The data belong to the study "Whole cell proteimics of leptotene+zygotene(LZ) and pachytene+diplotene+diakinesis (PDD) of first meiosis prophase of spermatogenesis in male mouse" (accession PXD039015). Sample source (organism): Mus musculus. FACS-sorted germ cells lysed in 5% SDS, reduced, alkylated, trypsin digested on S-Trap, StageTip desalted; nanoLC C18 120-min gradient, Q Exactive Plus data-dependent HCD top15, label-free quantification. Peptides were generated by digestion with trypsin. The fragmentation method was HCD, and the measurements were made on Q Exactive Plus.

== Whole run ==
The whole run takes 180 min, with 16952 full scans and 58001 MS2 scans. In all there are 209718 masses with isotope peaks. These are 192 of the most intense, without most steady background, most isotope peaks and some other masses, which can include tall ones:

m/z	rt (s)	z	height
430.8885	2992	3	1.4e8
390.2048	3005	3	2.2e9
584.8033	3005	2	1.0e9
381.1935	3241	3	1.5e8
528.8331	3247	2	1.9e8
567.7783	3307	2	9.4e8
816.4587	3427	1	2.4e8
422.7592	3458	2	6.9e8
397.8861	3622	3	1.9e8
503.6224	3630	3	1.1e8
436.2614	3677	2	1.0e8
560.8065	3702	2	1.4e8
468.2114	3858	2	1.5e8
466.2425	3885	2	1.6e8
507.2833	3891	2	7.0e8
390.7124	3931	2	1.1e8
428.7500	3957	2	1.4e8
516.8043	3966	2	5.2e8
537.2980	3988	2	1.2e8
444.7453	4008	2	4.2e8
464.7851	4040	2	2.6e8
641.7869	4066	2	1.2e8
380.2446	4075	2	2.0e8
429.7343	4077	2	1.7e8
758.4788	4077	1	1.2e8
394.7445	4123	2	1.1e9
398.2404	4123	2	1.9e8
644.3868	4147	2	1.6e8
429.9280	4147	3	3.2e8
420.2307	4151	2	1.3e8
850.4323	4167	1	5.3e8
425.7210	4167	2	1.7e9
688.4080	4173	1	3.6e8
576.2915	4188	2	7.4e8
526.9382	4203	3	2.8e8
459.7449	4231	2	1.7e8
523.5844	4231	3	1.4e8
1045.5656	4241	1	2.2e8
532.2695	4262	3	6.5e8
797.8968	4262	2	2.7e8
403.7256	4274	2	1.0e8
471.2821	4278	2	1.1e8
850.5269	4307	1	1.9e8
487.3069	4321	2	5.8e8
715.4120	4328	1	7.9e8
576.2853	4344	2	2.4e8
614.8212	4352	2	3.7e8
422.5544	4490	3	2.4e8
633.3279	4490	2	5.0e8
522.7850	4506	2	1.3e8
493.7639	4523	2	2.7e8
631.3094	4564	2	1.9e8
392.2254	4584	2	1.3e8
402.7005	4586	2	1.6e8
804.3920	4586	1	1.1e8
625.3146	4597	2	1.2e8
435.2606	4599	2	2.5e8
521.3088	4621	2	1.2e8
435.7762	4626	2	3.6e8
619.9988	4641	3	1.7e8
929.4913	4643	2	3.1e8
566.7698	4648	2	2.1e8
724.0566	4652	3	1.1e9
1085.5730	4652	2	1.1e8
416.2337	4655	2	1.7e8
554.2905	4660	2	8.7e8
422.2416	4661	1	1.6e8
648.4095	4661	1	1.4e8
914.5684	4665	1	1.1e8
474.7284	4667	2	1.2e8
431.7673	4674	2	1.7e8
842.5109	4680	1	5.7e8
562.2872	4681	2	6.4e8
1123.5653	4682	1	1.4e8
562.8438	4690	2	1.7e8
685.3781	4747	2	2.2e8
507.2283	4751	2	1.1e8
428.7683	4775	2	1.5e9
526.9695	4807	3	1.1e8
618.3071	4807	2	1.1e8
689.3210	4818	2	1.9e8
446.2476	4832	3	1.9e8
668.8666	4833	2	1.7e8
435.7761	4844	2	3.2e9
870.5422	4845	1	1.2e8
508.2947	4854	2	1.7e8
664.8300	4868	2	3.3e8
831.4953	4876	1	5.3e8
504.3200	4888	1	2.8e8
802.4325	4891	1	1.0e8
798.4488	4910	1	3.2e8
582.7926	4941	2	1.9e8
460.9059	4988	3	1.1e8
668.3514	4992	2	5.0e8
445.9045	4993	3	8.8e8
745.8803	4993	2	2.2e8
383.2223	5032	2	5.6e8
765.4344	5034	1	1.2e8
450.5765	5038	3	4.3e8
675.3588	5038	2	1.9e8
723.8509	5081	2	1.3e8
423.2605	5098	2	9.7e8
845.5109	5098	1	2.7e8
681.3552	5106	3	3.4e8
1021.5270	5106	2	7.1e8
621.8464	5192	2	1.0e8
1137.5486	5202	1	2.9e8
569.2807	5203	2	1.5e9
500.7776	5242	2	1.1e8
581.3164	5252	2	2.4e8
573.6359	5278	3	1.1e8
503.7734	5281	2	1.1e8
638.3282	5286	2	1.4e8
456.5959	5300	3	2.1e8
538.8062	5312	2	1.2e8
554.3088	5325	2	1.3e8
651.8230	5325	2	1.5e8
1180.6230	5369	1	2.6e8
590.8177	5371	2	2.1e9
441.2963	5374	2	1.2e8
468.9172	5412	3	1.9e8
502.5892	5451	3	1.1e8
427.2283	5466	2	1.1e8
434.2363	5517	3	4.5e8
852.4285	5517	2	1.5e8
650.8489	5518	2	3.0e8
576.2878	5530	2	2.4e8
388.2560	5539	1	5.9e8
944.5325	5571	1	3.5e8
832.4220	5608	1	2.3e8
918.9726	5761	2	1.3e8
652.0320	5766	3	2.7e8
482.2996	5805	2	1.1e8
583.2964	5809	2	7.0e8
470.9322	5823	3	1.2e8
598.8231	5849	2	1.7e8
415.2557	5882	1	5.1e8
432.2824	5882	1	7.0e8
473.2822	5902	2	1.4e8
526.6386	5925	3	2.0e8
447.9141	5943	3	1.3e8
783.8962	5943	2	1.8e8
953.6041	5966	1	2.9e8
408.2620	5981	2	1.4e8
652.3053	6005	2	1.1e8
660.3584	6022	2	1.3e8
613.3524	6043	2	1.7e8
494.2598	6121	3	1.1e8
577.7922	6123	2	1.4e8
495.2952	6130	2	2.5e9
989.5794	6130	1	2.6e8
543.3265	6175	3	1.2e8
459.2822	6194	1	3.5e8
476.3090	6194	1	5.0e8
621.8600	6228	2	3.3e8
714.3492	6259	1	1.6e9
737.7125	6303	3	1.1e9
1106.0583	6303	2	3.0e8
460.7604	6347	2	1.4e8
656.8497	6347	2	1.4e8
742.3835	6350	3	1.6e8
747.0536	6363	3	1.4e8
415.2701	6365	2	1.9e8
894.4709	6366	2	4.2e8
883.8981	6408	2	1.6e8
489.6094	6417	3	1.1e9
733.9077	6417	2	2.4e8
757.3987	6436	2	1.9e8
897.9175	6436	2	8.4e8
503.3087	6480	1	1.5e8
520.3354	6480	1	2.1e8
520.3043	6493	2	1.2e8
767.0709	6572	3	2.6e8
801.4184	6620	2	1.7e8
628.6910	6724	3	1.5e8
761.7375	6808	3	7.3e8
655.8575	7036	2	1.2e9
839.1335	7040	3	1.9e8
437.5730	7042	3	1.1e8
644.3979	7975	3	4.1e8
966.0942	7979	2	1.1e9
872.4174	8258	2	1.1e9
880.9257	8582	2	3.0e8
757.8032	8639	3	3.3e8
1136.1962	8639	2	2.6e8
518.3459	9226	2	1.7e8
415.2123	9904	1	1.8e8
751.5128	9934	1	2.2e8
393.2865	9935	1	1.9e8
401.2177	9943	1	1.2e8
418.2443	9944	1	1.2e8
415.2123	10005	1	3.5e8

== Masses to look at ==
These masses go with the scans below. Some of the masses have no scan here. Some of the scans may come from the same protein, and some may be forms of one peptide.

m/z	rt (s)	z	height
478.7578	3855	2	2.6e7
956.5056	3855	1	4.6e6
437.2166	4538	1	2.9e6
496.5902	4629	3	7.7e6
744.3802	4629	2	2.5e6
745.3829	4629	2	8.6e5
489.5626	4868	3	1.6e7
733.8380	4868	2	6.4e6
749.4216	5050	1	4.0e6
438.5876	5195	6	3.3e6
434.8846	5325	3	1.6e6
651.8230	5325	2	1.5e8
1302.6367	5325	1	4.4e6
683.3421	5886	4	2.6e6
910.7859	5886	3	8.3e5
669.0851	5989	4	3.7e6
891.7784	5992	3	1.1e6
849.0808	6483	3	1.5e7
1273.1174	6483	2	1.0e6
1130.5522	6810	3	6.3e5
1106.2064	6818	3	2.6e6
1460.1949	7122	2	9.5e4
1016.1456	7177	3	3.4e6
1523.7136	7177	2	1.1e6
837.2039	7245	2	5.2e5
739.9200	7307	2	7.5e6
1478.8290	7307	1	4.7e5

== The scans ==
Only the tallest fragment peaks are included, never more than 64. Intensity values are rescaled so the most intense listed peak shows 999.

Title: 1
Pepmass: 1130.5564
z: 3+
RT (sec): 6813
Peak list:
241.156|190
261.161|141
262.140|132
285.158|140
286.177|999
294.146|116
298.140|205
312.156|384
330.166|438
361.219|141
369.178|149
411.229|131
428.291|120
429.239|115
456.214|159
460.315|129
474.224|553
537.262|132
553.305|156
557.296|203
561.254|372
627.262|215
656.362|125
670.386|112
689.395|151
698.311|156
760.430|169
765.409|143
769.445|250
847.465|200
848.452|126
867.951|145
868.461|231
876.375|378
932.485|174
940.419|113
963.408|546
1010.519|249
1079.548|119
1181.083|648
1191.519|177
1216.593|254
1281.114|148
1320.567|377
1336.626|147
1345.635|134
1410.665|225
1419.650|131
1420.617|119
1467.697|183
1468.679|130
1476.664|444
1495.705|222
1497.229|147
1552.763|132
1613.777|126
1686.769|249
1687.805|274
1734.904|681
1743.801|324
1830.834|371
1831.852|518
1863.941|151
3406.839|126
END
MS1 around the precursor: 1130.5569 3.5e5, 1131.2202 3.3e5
Top candidate: TALLGNEEEAPEAAEEPGTSVLTFGDENRTLK selected as M+1, probability 0.85
Marked peaks:
* 286.177 = b3
* 298.140 = internal EAP
* 369.178 = internal APEA
* 553.305 = b6-NH3
* 627.262 = internal PEAAEE
* 760.430 = y6
* 867.951 = y16++
* 932.485 = y8
* 940.419 = b9-NH3
* 1079.548 = y9
* 1181.083 = y22++
* 1216.593 = y23++
* 1281.114 = y24++
* 1336.626 = y25-H2O++
* 1345.635 = y25++
* 1495.705 = y28++
* 1734.904 = y16
* 1863.941 = y17

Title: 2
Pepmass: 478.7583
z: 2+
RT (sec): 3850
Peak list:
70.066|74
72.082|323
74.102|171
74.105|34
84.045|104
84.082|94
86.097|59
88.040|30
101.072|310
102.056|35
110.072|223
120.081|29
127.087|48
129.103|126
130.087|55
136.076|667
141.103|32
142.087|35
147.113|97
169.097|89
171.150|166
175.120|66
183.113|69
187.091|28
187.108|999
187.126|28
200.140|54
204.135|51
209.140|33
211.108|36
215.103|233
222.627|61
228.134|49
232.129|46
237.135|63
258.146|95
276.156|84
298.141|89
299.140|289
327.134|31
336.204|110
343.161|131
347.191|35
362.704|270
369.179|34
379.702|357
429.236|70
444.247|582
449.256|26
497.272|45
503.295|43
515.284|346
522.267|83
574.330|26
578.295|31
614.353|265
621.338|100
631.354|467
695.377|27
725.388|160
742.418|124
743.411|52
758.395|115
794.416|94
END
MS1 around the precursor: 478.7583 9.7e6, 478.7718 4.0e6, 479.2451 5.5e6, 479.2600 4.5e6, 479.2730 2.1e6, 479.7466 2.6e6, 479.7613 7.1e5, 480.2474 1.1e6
Top candidate: DVQVAPAEK, probability 0.99
Marked peaks:
* 70.066 = imm P
* 72.082 = imm V
* 84.045 = imm E-H2O
* 84.082 = imm K-NH3
* 88.040 = a1
* 101.072 = imm Q
* 102.056 = imm E
* 129.103 = y1-H2O
* 130.087 = y1-NH3
* 141.103 = internal AP-CO
* 147.113 = y1
* 169.097 = internal AP
* 187.108 = a2
* 200.140 = internal VQ-CO
* 215.103 = b2
* 222.627 = y4++
* 228.134 = internal VQ
* 258.146 = y5++
* 276.156 = y2
* 298.141 = internal PAE
* 343.161 = b3
* 347.191 = y3
* 362.704 = y7-H2O++
* 369.179 = internal APAE
* 444.247 = y4
* 497.272 = y5-H2O
* 515.284 = y5
* 614.353 = y6
* 725.388 = y7-NH3
* 742.418 = y7
Apparently also in the isolation window: YYGAQTVR, charge 2, m/z 479.25; its peaks: y1 175.120, b2 327.134, y4 503.295, y5 574.330, y6 631.354, y7 794.416

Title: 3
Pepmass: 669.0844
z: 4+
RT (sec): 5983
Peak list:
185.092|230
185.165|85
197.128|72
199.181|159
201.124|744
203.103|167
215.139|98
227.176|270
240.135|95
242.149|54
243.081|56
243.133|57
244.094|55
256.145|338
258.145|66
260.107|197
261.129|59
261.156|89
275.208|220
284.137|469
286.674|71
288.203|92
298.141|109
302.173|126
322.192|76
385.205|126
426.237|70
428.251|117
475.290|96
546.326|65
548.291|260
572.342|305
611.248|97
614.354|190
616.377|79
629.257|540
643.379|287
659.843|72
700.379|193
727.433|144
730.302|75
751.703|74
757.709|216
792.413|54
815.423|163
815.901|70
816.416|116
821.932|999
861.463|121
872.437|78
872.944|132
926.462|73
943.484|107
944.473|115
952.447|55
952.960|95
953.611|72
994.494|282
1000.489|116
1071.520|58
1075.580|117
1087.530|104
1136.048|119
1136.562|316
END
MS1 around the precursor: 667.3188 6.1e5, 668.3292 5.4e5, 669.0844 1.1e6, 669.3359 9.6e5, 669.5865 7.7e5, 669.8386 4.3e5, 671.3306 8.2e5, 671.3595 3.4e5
Top candidate: TVTTPWTEDPRLFADQGDAPAEKK, probability 0.99
Marked peaks:
* 185.092 = internal TT-H2O
* 201.124 = b2
* 203.103 = internal TT
* 240.135 = internal APA
* 244.094 = internal DQ
* 256.145 = internal PW-CO
* 258.145 = internal EK
* 275.208 = y2
* 284.137 = internal PW
* 286.674 = y5++
* 298.141 = internal PAE
* 302.173 = b3
* 322.192 = y6++
* 385.205 = b4-H2O
* 426.237 = internal PAEK
* 475.290 = y4
* 548.291 = y15+++
* 572.342 = y5
* 629.257 = internal PWTED
* 643.379 = y6
* 700.379 = internal PRLFAD
* 757.709 = y20+++
* 815.423 = y8
* 821.932 = y15++
* 926.462 = y9-NH3
* 943.484 = y9
* 994.494 = y18++
* 1087.530 = y19++
* 1136.048 = y20++

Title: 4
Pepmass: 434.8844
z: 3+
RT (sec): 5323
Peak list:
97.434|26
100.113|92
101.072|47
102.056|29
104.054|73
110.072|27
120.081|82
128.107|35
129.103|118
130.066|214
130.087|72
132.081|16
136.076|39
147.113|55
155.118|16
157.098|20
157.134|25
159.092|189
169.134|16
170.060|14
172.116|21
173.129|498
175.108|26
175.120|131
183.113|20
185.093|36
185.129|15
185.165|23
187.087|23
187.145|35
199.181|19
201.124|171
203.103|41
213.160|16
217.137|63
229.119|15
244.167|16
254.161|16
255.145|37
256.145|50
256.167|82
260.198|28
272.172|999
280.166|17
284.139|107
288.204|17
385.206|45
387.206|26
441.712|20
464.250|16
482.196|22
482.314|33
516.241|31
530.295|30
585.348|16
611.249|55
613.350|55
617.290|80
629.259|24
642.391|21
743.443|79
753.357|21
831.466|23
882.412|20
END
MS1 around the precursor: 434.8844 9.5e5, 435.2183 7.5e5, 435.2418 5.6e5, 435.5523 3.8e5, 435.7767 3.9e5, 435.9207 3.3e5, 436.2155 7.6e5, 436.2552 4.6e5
Top candidate: TVTTPWTEDPR, probability 0.99
Marked peaks:
* 102.056 = imm E
* 159.092 = imm W
* 173.129 = a2
* 175.108 = internal TT-CO
* 175.120 = y1
* 183.113 = b2-H2O
* 185.093 = internal TT-H2O
* 201.124 = b2
* 203.103 = internal TT
* 254.161 = y2-H2O
* 255.145 = y2-NH3
* 256.145 = internal PW-CO
* 272.172 = y2
* 284.139 = internal PW
* 385.206 = b4-H2O
* 441.712 = y7-H2O++
* 516.241 = y4
* 617.290 = y5
* 629.259 = internal PWTED
* 882.412 = y7-H2O

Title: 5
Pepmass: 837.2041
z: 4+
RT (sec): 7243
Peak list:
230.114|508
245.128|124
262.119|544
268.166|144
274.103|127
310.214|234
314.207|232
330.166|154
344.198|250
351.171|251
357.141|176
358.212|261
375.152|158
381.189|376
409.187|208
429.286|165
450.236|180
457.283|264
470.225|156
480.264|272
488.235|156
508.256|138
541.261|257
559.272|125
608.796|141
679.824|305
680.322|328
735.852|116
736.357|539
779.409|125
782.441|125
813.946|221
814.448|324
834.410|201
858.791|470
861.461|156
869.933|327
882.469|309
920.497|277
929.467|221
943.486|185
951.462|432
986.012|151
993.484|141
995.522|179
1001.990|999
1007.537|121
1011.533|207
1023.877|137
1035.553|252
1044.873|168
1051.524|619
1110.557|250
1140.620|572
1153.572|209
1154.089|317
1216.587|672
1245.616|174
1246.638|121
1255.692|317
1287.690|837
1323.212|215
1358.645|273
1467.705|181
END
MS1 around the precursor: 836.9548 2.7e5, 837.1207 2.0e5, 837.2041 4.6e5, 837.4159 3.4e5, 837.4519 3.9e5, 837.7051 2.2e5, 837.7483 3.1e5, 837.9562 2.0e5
Top candidate: VLTGSELAPAVFFKEEPPRPLQNNFIVGM[Oxidation]K selected as M+1, probability 0.70
Marked peaks:
* 314.207 = b3
* 351.171 = y3
* 450.236 = y4
* 813.946 = y14++
* 814.448 = y14++ 13C
* 858.791 = y22+++
* 882.469 = y23+++
* 1044.873 = y28+++
* 1154.089 = y19++
* 1287.690 = y22++
* 1323.212 = y23++

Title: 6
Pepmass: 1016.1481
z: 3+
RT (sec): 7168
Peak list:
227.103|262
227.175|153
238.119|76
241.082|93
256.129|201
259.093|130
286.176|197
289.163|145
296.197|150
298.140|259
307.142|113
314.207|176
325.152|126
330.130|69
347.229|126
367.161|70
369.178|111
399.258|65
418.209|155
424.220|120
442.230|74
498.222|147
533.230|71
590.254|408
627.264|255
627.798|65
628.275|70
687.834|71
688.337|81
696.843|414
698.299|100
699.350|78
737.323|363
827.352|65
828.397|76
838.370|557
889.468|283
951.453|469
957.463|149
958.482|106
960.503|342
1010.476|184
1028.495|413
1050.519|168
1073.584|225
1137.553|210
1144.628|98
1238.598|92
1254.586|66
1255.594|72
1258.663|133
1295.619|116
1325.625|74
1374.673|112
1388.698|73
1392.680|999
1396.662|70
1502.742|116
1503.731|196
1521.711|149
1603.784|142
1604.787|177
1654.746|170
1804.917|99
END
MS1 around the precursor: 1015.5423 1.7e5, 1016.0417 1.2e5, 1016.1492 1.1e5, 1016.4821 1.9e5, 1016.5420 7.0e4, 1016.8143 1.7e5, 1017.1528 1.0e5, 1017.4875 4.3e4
Top candidate: TALLGNEEEAPEAAEEPGTSVLTFGDENR, probability 0.99
Marked peaks:
* 227.103 = internal PE
* 227.175 = internal LL
* 238.119 = internal PGT-H2O
* 241.082 = internal EE-H2O
* 256.129 = internal PGT
* 259.093 = internal EE
* 286.176 = b3
* 289.163 = y2
* 296.197 = internal VLT-H2O
* 298.140 = internal EAP
* 314.207 = internal VLT
* 330.130 = internal EEA
* 369.178 = internal APEA
* 399.258 = b4
* 418.209 = y3
* 442.230 = internal PGTSV
* 498.222 = internal PEAAE
* 533.230 = y4
* 590.254 = y5
* 627.264 = internal PEAAEE
* 687.834 = y13-H2O++
* 688.337 = y13-NH3++
* 696.843 = y13++
* 737.323 = y6
* 838.370 = y7
* 951.453 = y8
* 957.463 = b9
* 1010.476 = precursor-NH3+++
* 1028.495 = b10
* 1050.519 = y9
* 1137.553 = y10
* 1238.598 = y11
* 1254.586 = b12
* 1255.594 = b12 13C
* 1295.619 = y12
* 1325.625 = b13
* 1374.673 = y13-H2O
* 1392.680 = y13
* 1396.662 = b14
* 1521.711 = y14
* 1654.746 = b16

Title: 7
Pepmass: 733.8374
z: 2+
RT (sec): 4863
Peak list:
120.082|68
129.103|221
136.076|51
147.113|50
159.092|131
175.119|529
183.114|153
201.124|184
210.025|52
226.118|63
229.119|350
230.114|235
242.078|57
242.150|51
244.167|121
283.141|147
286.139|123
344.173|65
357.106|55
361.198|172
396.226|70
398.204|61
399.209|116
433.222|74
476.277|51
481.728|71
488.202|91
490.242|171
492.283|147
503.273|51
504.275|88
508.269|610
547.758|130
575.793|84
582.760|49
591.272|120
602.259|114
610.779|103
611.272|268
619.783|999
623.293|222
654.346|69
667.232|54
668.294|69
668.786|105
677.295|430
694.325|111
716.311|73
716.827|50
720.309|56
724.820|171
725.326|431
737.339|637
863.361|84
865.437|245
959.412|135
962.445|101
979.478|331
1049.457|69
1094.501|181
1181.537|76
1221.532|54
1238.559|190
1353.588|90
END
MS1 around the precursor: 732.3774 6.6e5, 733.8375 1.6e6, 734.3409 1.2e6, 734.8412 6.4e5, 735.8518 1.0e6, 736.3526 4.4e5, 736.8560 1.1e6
Top candidate: LDGSDNKNDFWR, probability 0.99
Marked peaks:
* 120.082 = imm F
* 159.092 = imm W
* 175.119 = y1
* 201.124 = a2
* 229.119 = b2
* 286.139 = b3
* 344.173 = y2-NH3
* 361.198 = y2
* 433.222 = y6++
* 481.728 = y7-NH3++
* 488.202 = b5
* 490.242 = y7++
* 508.269 = y3
* 547.758 = y8++
* 582.760 = y9-NH3++
* 591.272 = y9++
* 610.779 = y10-H2O++
* 611.272 = y10-NH3++
* 619.783 = y10++
* 623.293 = y4
* 668.294 = y11-H2O++
* 668.786 = y11-NH3++
* 677.295 = y11++
* 720.309 = y5-NH3
* 725.326 = precursor-NH3++
* 737.339 = y5
* 865.437 = y6
* 959.412 = b9
* 962.445 = y7-NH3
* 979.478 = y7
* 1094.501 = y8
* 1181.537 = y9
* 1221.532 = y10-NH3
* 1238.559 = y10
* 1353.588 = y11

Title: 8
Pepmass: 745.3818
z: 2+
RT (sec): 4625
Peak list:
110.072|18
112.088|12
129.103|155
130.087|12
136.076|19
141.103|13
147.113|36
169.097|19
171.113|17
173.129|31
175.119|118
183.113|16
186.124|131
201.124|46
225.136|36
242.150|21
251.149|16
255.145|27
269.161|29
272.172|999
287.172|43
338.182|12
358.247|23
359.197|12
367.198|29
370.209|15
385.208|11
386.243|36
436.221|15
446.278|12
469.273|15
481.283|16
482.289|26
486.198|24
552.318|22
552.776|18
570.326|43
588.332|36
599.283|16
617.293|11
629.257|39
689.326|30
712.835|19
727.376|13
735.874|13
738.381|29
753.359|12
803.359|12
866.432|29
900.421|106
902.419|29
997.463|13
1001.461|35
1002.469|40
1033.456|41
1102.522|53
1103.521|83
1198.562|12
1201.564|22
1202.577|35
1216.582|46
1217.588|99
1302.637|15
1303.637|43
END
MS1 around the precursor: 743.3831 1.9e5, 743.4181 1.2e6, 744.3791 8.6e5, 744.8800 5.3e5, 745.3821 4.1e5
Top candidate: GKTVTTPWTEDPR selected as M+2, probability 0.99
Marked peaks:
* 112.088 = imm R-NH3
* 169.097 = b2-NH3
* 173.129 = internal TV-CO
* 175.119 = y1
* 183.113 = internal TV-H2O
* 186.124 = b2
* 201.124 = internal TV
* 255.145 = y2-NH3
* 269.161 = b3-H2O
* 272.172 = y2
* 287.172 = b3
* 358.247 = a4
* 386.243 = b4
* 469.273 = b5-H2O
* 570.326 = b6-H2O
* 588.332 = b6
* 599.283 = y5-H2O
* 617.293 = y5
* 629.257 = internal PWTED
* 735.874 = precursor-NH3++
* 803.359 = y6
* 900.421 = y7
* 1001.461 = y8
* 1002.469 = y8 13C
* 1102.522 = y9
* 1103.521 = y9 13C
* 1198.562 = b11-H2O
* 1201.564 = y10
* 1202.577 = y10 13C
* 1216.582 = b11
* 1217.588 = b11 13C
* 1302.637 = y11
* 1303.637 = y11 13C

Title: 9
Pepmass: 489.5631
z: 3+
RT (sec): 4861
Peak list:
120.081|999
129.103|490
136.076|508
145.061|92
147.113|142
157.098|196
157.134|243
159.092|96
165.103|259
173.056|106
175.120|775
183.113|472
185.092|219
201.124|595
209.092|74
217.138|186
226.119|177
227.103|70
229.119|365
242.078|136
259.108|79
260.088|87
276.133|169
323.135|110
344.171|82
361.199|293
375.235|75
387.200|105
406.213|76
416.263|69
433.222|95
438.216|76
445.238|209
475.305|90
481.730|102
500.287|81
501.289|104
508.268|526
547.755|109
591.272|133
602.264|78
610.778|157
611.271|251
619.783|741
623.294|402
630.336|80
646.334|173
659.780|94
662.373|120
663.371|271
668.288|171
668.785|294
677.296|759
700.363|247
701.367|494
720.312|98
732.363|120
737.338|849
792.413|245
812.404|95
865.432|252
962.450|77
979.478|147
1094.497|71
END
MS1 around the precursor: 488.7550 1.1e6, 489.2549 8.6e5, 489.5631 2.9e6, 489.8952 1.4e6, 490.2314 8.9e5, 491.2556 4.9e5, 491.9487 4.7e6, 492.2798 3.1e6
Same neutral mass as scan 7, in a different charge state and at about the same time. The peaks in common include that scan's y6, y6++, y7, y8, y8++, y9++, y10++ and y11++.
Top candidate: LDGSDNKNDFWR, probability 0.99
Marked peaks:
* 120.081 = imm F
* 145.061 = internal GS
* 159.092 = imm W
* 173.056 = internal DG
* 175.120 = y1
* 201.124 = a2
* 229.119 = b2
* 242.078 = internal DGS-H2O
* 260.088 = internal DGS
* 344.171 = y2-NH3
* 361.199 = y2
* 433.222 = y6++
* 481.730 = y7-NH3++
* 508.268 = y3
* 547.755 = y8++
* 591.272 = y9++
* 610.778 = y10-H2O++
* 611.271 = y10-NH3++
* 619.783 = y10++
* 623.294 = y4
* 668.288 = y11-H2O++
* 668.785 = y11-NH3++
* 677.296 = y11++
* 720.312 = y5-NH3
* 737.338 = y5
* 865.432 = y6
* 962.450 = y7-NH3
* 979.478 = y7
* 1094.497 = y8

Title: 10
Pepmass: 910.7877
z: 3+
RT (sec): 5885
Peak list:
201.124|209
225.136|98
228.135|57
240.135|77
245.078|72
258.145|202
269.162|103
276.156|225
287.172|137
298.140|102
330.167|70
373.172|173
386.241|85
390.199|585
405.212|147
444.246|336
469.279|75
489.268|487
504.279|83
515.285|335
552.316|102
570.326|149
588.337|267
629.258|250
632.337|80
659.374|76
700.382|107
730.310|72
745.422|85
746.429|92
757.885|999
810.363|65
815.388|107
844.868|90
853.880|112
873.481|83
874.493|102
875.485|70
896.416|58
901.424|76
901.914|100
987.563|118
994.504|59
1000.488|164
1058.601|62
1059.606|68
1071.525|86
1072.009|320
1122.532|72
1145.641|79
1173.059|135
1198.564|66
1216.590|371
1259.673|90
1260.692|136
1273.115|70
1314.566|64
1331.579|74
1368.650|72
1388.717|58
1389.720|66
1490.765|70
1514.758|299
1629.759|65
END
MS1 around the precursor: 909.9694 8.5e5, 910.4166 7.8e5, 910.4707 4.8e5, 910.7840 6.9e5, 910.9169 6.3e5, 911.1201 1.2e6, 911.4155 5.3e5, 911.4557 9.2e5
Top candidate: GKTVTTPWTEDPRLFADQGDAPAEK, probability 0.90
Marked peaks:
* 201.124 = internal TV
* 240.135 = internal APA
* 245.078 = internal ED
* 258.145 = y5++
* 269.162 = b3-H2O
* 276.156 = y2
* 287.172 = b3
* 298.140 = internal PAE
* 330.167 = y3-NH3
* 386.241 = b4
* 444.246 = y4
* 469.279 = b5-H2O
* 515.285 = y5
* 570.326 = b6-H2O
* 588.337 = b6
* 629.258 = internal PWTED
* 700.382 = internal PRLFAD
* 757.885 = y14++
* 815.388 = y8
* 1072.009 = y19++
* 1122.532 = y20++
* 1173.059 = y21++
* 1216.590 = b11
* 1273.115 = y23++
* 1514.758 = y14

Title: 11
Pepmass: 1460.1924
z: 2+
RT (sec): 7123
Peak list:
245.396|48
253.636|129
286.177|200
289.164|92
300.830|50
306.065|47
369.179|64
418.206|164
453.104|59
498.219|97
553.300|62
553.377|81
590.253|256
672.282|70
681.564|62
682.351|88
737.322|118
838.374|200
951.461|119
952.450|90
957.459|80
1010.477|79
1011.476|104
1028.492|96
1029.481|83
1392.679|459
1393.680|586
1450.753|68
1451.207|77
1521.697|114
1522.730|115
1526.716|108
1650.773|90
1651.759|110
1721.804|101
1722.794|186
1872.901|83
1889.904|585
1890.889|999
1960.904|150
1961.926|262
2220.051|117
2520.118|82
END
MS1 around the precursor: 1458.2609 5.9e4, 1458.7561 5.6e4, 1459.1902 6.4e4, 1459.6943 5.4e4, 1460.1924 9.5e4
Top candidate: TALLGNEEEAPAAEEPGTSVLTFGDENR selected as M+2, probability 0.85; or TALLGN[Deamidated]EEEAPAAEEPGTSVLTFGDENR selected as M+1, probability 0.05
The extra dalton could be deamidation or an isotope peak.
Marked peaks for the first candidate:
* 286.177 = b3
* 289.164 = y2
* 369.179 = internal EAPA
* 418.206 = y3
* 498.219 = internal PAAEE
* 553.300 = b6-NH3
* 590.253 = y5
* 682.351 = b7-NH3
* 737.322 = y6
* 838.374 = y7
* 951.461 = y8
* 957.459 = b9
* 1010.477 = b10-H2O
* 1011.476 = b10-NH3
* 1028.492 = b10
* 1392.679 = y13
* 1393.680 = y13 13C
* 1521.697 = y14
* 1650.773 = y15
* 1721.804 = y16
* 1722.794 = y16 13C
* 1889.904 = y18
* 1960.904 = y19

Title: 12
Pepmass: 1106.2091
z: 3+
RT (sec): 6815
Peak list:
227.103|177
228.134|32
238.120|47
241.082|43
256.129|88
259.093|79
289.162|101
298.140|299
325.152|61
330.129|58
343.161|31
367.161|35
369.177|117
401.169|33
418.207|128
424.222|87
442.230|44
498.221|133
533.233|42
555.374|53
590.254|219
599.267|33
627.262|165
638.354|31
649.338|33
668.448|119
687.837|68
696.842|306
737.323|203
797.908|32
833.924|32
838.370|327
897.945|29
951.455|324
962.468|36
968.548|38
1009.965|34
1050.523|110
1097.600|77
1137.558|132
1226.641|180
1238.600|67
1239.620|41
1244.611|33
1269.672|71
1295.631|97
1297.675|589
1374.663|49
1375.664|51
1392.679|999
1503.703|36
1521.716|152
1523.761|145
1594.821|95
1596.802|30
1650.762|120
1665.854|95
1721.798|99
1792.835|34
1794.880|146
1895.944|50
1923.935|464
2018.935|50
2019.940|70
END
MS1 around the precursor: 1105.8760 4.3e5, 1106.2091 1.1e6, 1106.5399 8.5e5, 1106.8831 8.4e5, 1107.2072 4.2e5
Top candidate: LRTALLGNEEEAPEAAEEPGTSVLTFGDENR selected as M+1, probability 0.99
Marked peaks:
* 227.103 = internal PE
* 238.120 = internal PGT-H2O
* 241.082 = internal EE-H2O
* 256.129 = internal PGT
* 259.093 = internal EE
* 289.162 = y2
* 298.140 = internal EAP
* 330.129 = internal EEA
* 343.161 = internal PGTS
* 369.177 = internal APEA
* 401.169 = internal EAAE
* 418.207 = y3
* 442.230 = internal PGTSV
* 498.221 = internal PEAAE
* 533.233 = y4
* 590.254 = y5
* 627.262 = internal PEAAEE
* 649.338 = b12++
* 668.448 = b6
* 687.837 = y13-H2O++
* 696.842 = y13++
* 737.323 = y6
* 797.908 = b15++
* 838.370 = y7
* 897.945 = b17++
* 951.455 = y8
* 962.468 = b18++
* 968.548 = b9
* 1009.965 = y19++
* 1050.523 = y9
* 1097.600 = b10
* 1137.558 = y10
* 1226.641 = b11
* 1238.600 = y11
* 1239.620 = b24++
* 1295.631 = y12
* 1297.675 = b12
* 1374.663 = y13-H2O
* 1375.664 = y13-NH3
* 1392.679 = y13
* 1503.703 = y14-H2O
* 1521.716 = y14
* 1523.761 = b14
* 1594.821 = b15
* 1650.762 = y15
* 1665.854 = b16
* 1721.798 = y16
* 1792.835 = y17
* 1794.880 = b17
* 1895.944 = a18
* 1923.935 = b18
* 2018.935 = y19
* 2019.940 = y19 13C

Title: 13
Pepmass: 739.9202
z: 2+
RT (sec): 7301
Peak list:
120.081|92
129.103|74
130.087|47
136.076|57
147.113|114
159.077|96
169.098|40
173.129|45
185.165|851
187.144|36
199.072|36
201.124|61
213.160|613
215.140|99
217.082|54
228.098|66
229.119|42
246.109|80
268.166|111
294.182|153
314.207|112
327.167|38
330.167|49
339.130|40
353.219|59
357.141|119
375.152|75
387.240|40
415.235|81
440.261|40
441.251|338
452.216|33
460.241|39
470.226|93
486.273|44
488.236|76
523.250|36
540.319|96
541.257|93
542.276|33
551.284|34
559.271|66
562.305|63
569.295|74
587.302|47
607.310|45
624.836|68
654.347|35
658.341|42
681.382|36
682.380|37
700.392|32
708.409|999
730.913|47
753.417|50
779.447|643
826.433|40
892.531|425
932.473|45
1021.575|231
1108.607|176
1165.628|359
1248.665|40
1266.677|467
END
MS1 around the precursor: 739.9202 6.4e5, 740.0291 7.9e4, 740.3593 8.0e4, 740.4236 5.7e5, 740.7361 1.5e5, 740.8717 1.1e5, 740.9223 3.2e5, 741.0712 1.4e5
Top candidate: VLTGSELAPAVFFK, probability 0.99
Marked peaks:
* 120.081 = imm F
* 129.103 = y1-H2O
* 130.087 = y1-NH3
* 147.113 = y1
* 159.077 = internal TG
* 169.098 = internal AP
* 185.165 = a2
* 187.144 = internal LT-CO
* 199.072 = internal SE-H2O
* 213.160 = b2
* 215.140 = internal LT
* 217.082 = internal SE
* 228.098 = internal TGS-H2O
* 246.109 = internal TGS
* 268.166 = internal PAV
* 294.182 = y2
* 314.207 = b3
* 330.167 = internal SEL
* 353.219 = b4-H2O
* 375.152 = internal TGSE
* 415.235 = internal PAVF
* 441.251 = y3
* 540.319 = y4
* 562.305 = internal PAVFF
* 569.295 = b6-H2O
* 587.302 = b6
* 624.836 = y12-H2O++
* 681.382 = y13-H2O++
* 682.380 = b7-H2O
* 700.392 = b7
* 708.409 = y6
* 730.913 = precursor-H2O++
* 753.417 = b8-H2O
* 779.447 = y7
* 892.531 = y8
* 1021.575 = y9
* 1108.607 = y10
* 1165.628 = y11
* 1248.665 = y12-H2O
* 1266.677 = y12

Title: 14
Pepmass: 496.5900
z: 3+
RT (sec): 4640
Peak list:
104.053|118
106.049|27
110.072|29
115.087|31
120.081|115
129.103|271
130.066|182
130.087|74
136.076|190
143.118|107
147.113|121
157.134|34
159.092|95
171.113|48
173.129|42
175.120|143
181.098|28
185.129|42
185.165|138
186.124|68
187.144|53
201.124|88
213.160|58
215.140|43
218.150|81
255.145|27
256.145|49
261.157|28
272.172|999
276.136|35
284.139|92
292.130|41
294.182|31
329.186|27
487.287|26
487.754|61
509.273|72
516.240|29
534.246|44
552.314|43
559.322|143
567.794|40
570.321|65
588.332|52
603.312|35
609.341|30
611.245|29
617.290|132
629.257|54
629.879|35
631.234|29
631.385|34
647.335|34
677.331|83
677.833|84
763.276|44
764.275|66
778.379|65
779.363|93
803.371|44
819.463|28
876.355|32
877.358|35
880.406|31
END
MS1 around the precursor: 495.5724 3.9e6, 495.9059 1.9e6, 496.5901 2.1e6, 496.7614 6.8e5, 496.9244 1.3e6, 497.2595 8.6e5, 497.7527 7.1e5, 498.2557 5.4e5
Relative to scan 4, the neutral mass is about 185.12 Da heavier. The peaks in common include that scan's y1, y2, y4 and y5.
Top candidate: GKTVTTPWTEDPR, probability 0.99
Marked peaks:
* 159.092 = imm W
* 175.120 = y1
* 186.124 = b2
* 255.145 = y2-NH3
* 272.172 = y2
* 487.287 = b5
* 516.240 = y4
* 570.321 = b6-H2O
* 588.332 = b6
* 617.290 = y5
* 629.257 = internal PWTED
* 803.371 = y6

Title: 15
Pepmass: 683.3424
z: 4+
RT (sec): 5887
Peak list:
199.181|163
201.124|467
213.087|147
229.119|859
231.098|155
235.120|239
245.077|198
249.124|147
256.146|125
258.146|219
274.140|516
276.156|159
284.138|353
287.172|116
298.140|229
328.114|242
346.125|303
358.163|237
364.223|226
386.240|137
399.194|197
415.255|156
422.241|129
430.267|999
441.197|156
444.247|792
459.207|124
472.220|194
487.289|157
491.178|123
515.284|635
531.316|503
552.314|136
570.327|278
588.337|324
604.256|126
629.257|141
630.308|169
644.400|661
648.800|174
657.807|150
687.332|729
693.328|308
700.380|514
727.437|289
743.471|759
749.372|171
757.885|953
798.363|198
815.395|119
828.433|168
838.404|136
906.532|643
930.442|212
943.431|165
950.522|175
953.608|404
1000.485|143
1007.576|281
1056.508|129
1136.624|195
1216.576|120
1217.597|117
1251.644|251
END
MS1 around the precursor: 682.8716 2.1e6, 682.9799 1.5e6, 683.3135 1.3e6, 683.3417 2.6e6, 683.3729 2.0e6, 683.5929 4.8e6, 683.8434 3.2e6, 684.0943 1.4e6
The same neutral mass as scan 10, in a different charge state and at about the same time. Shared peaks include scan 10's b6, b11, y2, y4, y5, y5++, y8 and y14++.
Top candidate: GKTVTTPWTEDPRLFADQGDAPAEK, probability 0.99
Marked peaks:
* 258.146 = y5++
* 276.156 = y2
* 287.172 = b3
* 298.140 = internal PAE
* 328.114 = internal TED-H2O
* 346.125 = internal TED
* 386.240 = b4
* 399.194 = y8-H2O++
* 430.267 = internal KTVT
* 444.247 = y4
* 487.289 = b5
* 515.284 = y5
* 570.327 = b6-H2O
* 588.337 = b6
* 629.257 = internal PWTED
* 630.308 = y6
* 687.332 = y7
* 700.380 = internal PRLFAD
* 749.372 = y14-NH3++
* 757.885 = y14++
* 798.363 = y8-NH3
* 815.395 = y8
* 930.442 = y17++
* 1216.576 = b11

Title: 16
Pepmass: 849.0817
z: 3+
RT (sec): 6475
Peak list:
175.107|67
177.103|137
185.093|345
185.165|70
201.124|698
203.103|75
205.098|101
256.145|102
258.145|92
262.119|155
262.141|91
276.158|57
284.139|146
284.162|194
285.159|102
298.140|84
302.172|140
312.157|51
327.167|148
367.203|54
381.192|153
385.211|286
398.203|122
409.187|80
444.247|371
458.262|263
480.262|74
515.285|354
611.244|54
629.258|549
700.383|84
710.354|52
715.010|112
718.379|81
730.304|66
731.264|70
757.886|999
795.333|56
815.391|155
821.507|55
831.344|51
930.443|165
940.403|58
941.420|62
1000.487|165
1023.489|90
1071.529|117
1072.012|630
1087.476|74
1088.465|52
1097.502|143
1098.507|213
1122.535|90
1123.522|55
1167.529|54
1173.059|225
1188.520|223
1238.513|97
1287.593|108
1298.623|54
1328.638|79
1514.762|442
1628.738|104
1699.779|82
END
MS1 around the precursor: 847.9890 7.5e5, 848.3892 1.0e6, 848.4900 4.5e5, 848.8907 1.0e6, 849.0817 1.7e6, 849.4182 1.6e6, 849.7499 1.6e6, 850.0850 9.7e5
Relative to scan 3, the neutral mass is about 128.09 Da lighter. Recurring here: scan 3's b2 and b3. Shifted by that mass, divided by the ion's charge: that scan's y5 to 444.247 (y4 here), y6 to 515.285 (y5 here), y6++ to 258.145 (y5++ here), y9 to 815.391 (y8 here), y15++ to 757.886 (y14++ here).
Top candidate: TVTTPWTEDPRLFADQGDAPAEK, probability 0.90
Marked peaks:
* 175.107 = internal TT-CO
* 185.093 = internal TT-H2O
* 201.124 = b2
* 203.103 = internal TT
* 256.145 = internal PW-CO
* 258.145 = y5++
* 276.158 = y2
* 284.139 = internal PW
* 284.162 = b3-H2O
* 298.140 = internal PAE
* 302.172 = b3
* 385.211 = b4-H2O
* 444.247 = y4
* 515.285 = y5
* 629.258 = internal PWTED
* 700.383 = internal PRLFAD
* 757.886 = y14++
* 815.391 = y8
* 930.443 = y17++
* 1023.489 = y18++
* 1072.012 = y19++
* 1122.535 = y20++
* 1173.059 = y21++
* 1514.762 = y14

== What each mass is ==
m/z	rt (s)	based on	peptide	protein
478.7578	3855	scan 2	DVQVAPAEK	Scml2
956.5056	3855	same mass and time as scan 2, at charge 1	DVQVAPAEK	Scml2
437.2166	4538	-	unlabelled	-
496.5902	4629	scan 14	GKTVTTPWTEDPR	Scml2
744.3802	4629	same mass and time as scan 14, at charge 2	GKTVTTPWTEDPR	Scml2
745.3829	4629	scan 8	GKTVTTPWTEDPR selected as M+2	Scml2
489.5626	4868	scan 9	LDGSDNKNDFWR	Scml2
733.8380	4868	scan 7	LDGSDNKNDFWR	Scml2
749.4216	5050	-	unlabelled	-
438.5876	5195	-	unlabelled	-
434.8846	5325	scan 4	TVTTPWTEDPR	Scml2
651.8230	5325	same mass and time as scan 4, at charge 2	TVTTPWTEDPR	Scml2
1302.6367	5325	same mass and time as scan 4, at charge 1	TVTTPWTEDPR	Scml2
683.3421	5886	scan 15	GKTVTTPWTEDPRLFADQGDAPAEK	Scml2
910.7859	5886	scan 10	GKTVTTPWTEDPRLFADQGDAPAEK	Scml2
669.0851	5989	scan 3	TVTTPWTEDPRLFADQGDAPAEKK	Scml2
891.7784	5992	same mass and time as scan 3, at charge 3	TVTTPWTEDPRLFADQGDAPAEKK	Scml2
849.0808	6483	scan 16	TVTTPWTEDPRLFADQGDAPAEK	Scml2
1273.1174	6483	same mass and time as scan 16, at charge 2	TVTTPWTEDPRLFADQGDAPAEK	Scml2
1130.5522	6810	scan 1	TALLGNEEEAPEAAEEPGTSVLTFGDENRTLK selected as M+1	Scml2
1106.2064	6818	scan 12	LRTALLGNEEEAPEAAEEPGTSVLTFGDENR selected as M+1	Scml2
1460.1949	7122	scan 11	TALLGNEEEAPAAEEPGTSVLTFGDENR selected as M+2	a variant or close relative of Scml2
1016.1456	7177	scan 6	TALLGNEEEAPEAAEEPGTSVLTFGDENR	Scml2
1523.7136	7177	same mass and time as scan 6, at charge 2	TALLGNEEEAPEAAEEPGTSVLTFGDENR	Scml2
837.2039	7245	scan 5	VLTGSELAPAVFFKEEPPRPLQNNFIVGM[Oxidation]K selected as M+1 (uncertain)	Scml2, if the peptide is right
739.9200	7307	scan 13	VLTGSELAPAVFFK	Scml2
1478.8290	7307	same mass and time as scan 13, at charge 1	VLTGSELAPAVFFK	Scml2

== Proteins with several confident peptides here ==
- Scans 1, 2, 3, 4, 6, 7, 8, 9, 10, 11, 12, 13, 14, 15 and 16: 12 peptides of Scm polycomb group protein like 2 (Scml2, B1AVB5) or of its close relatives. Scan 5 may belong here too.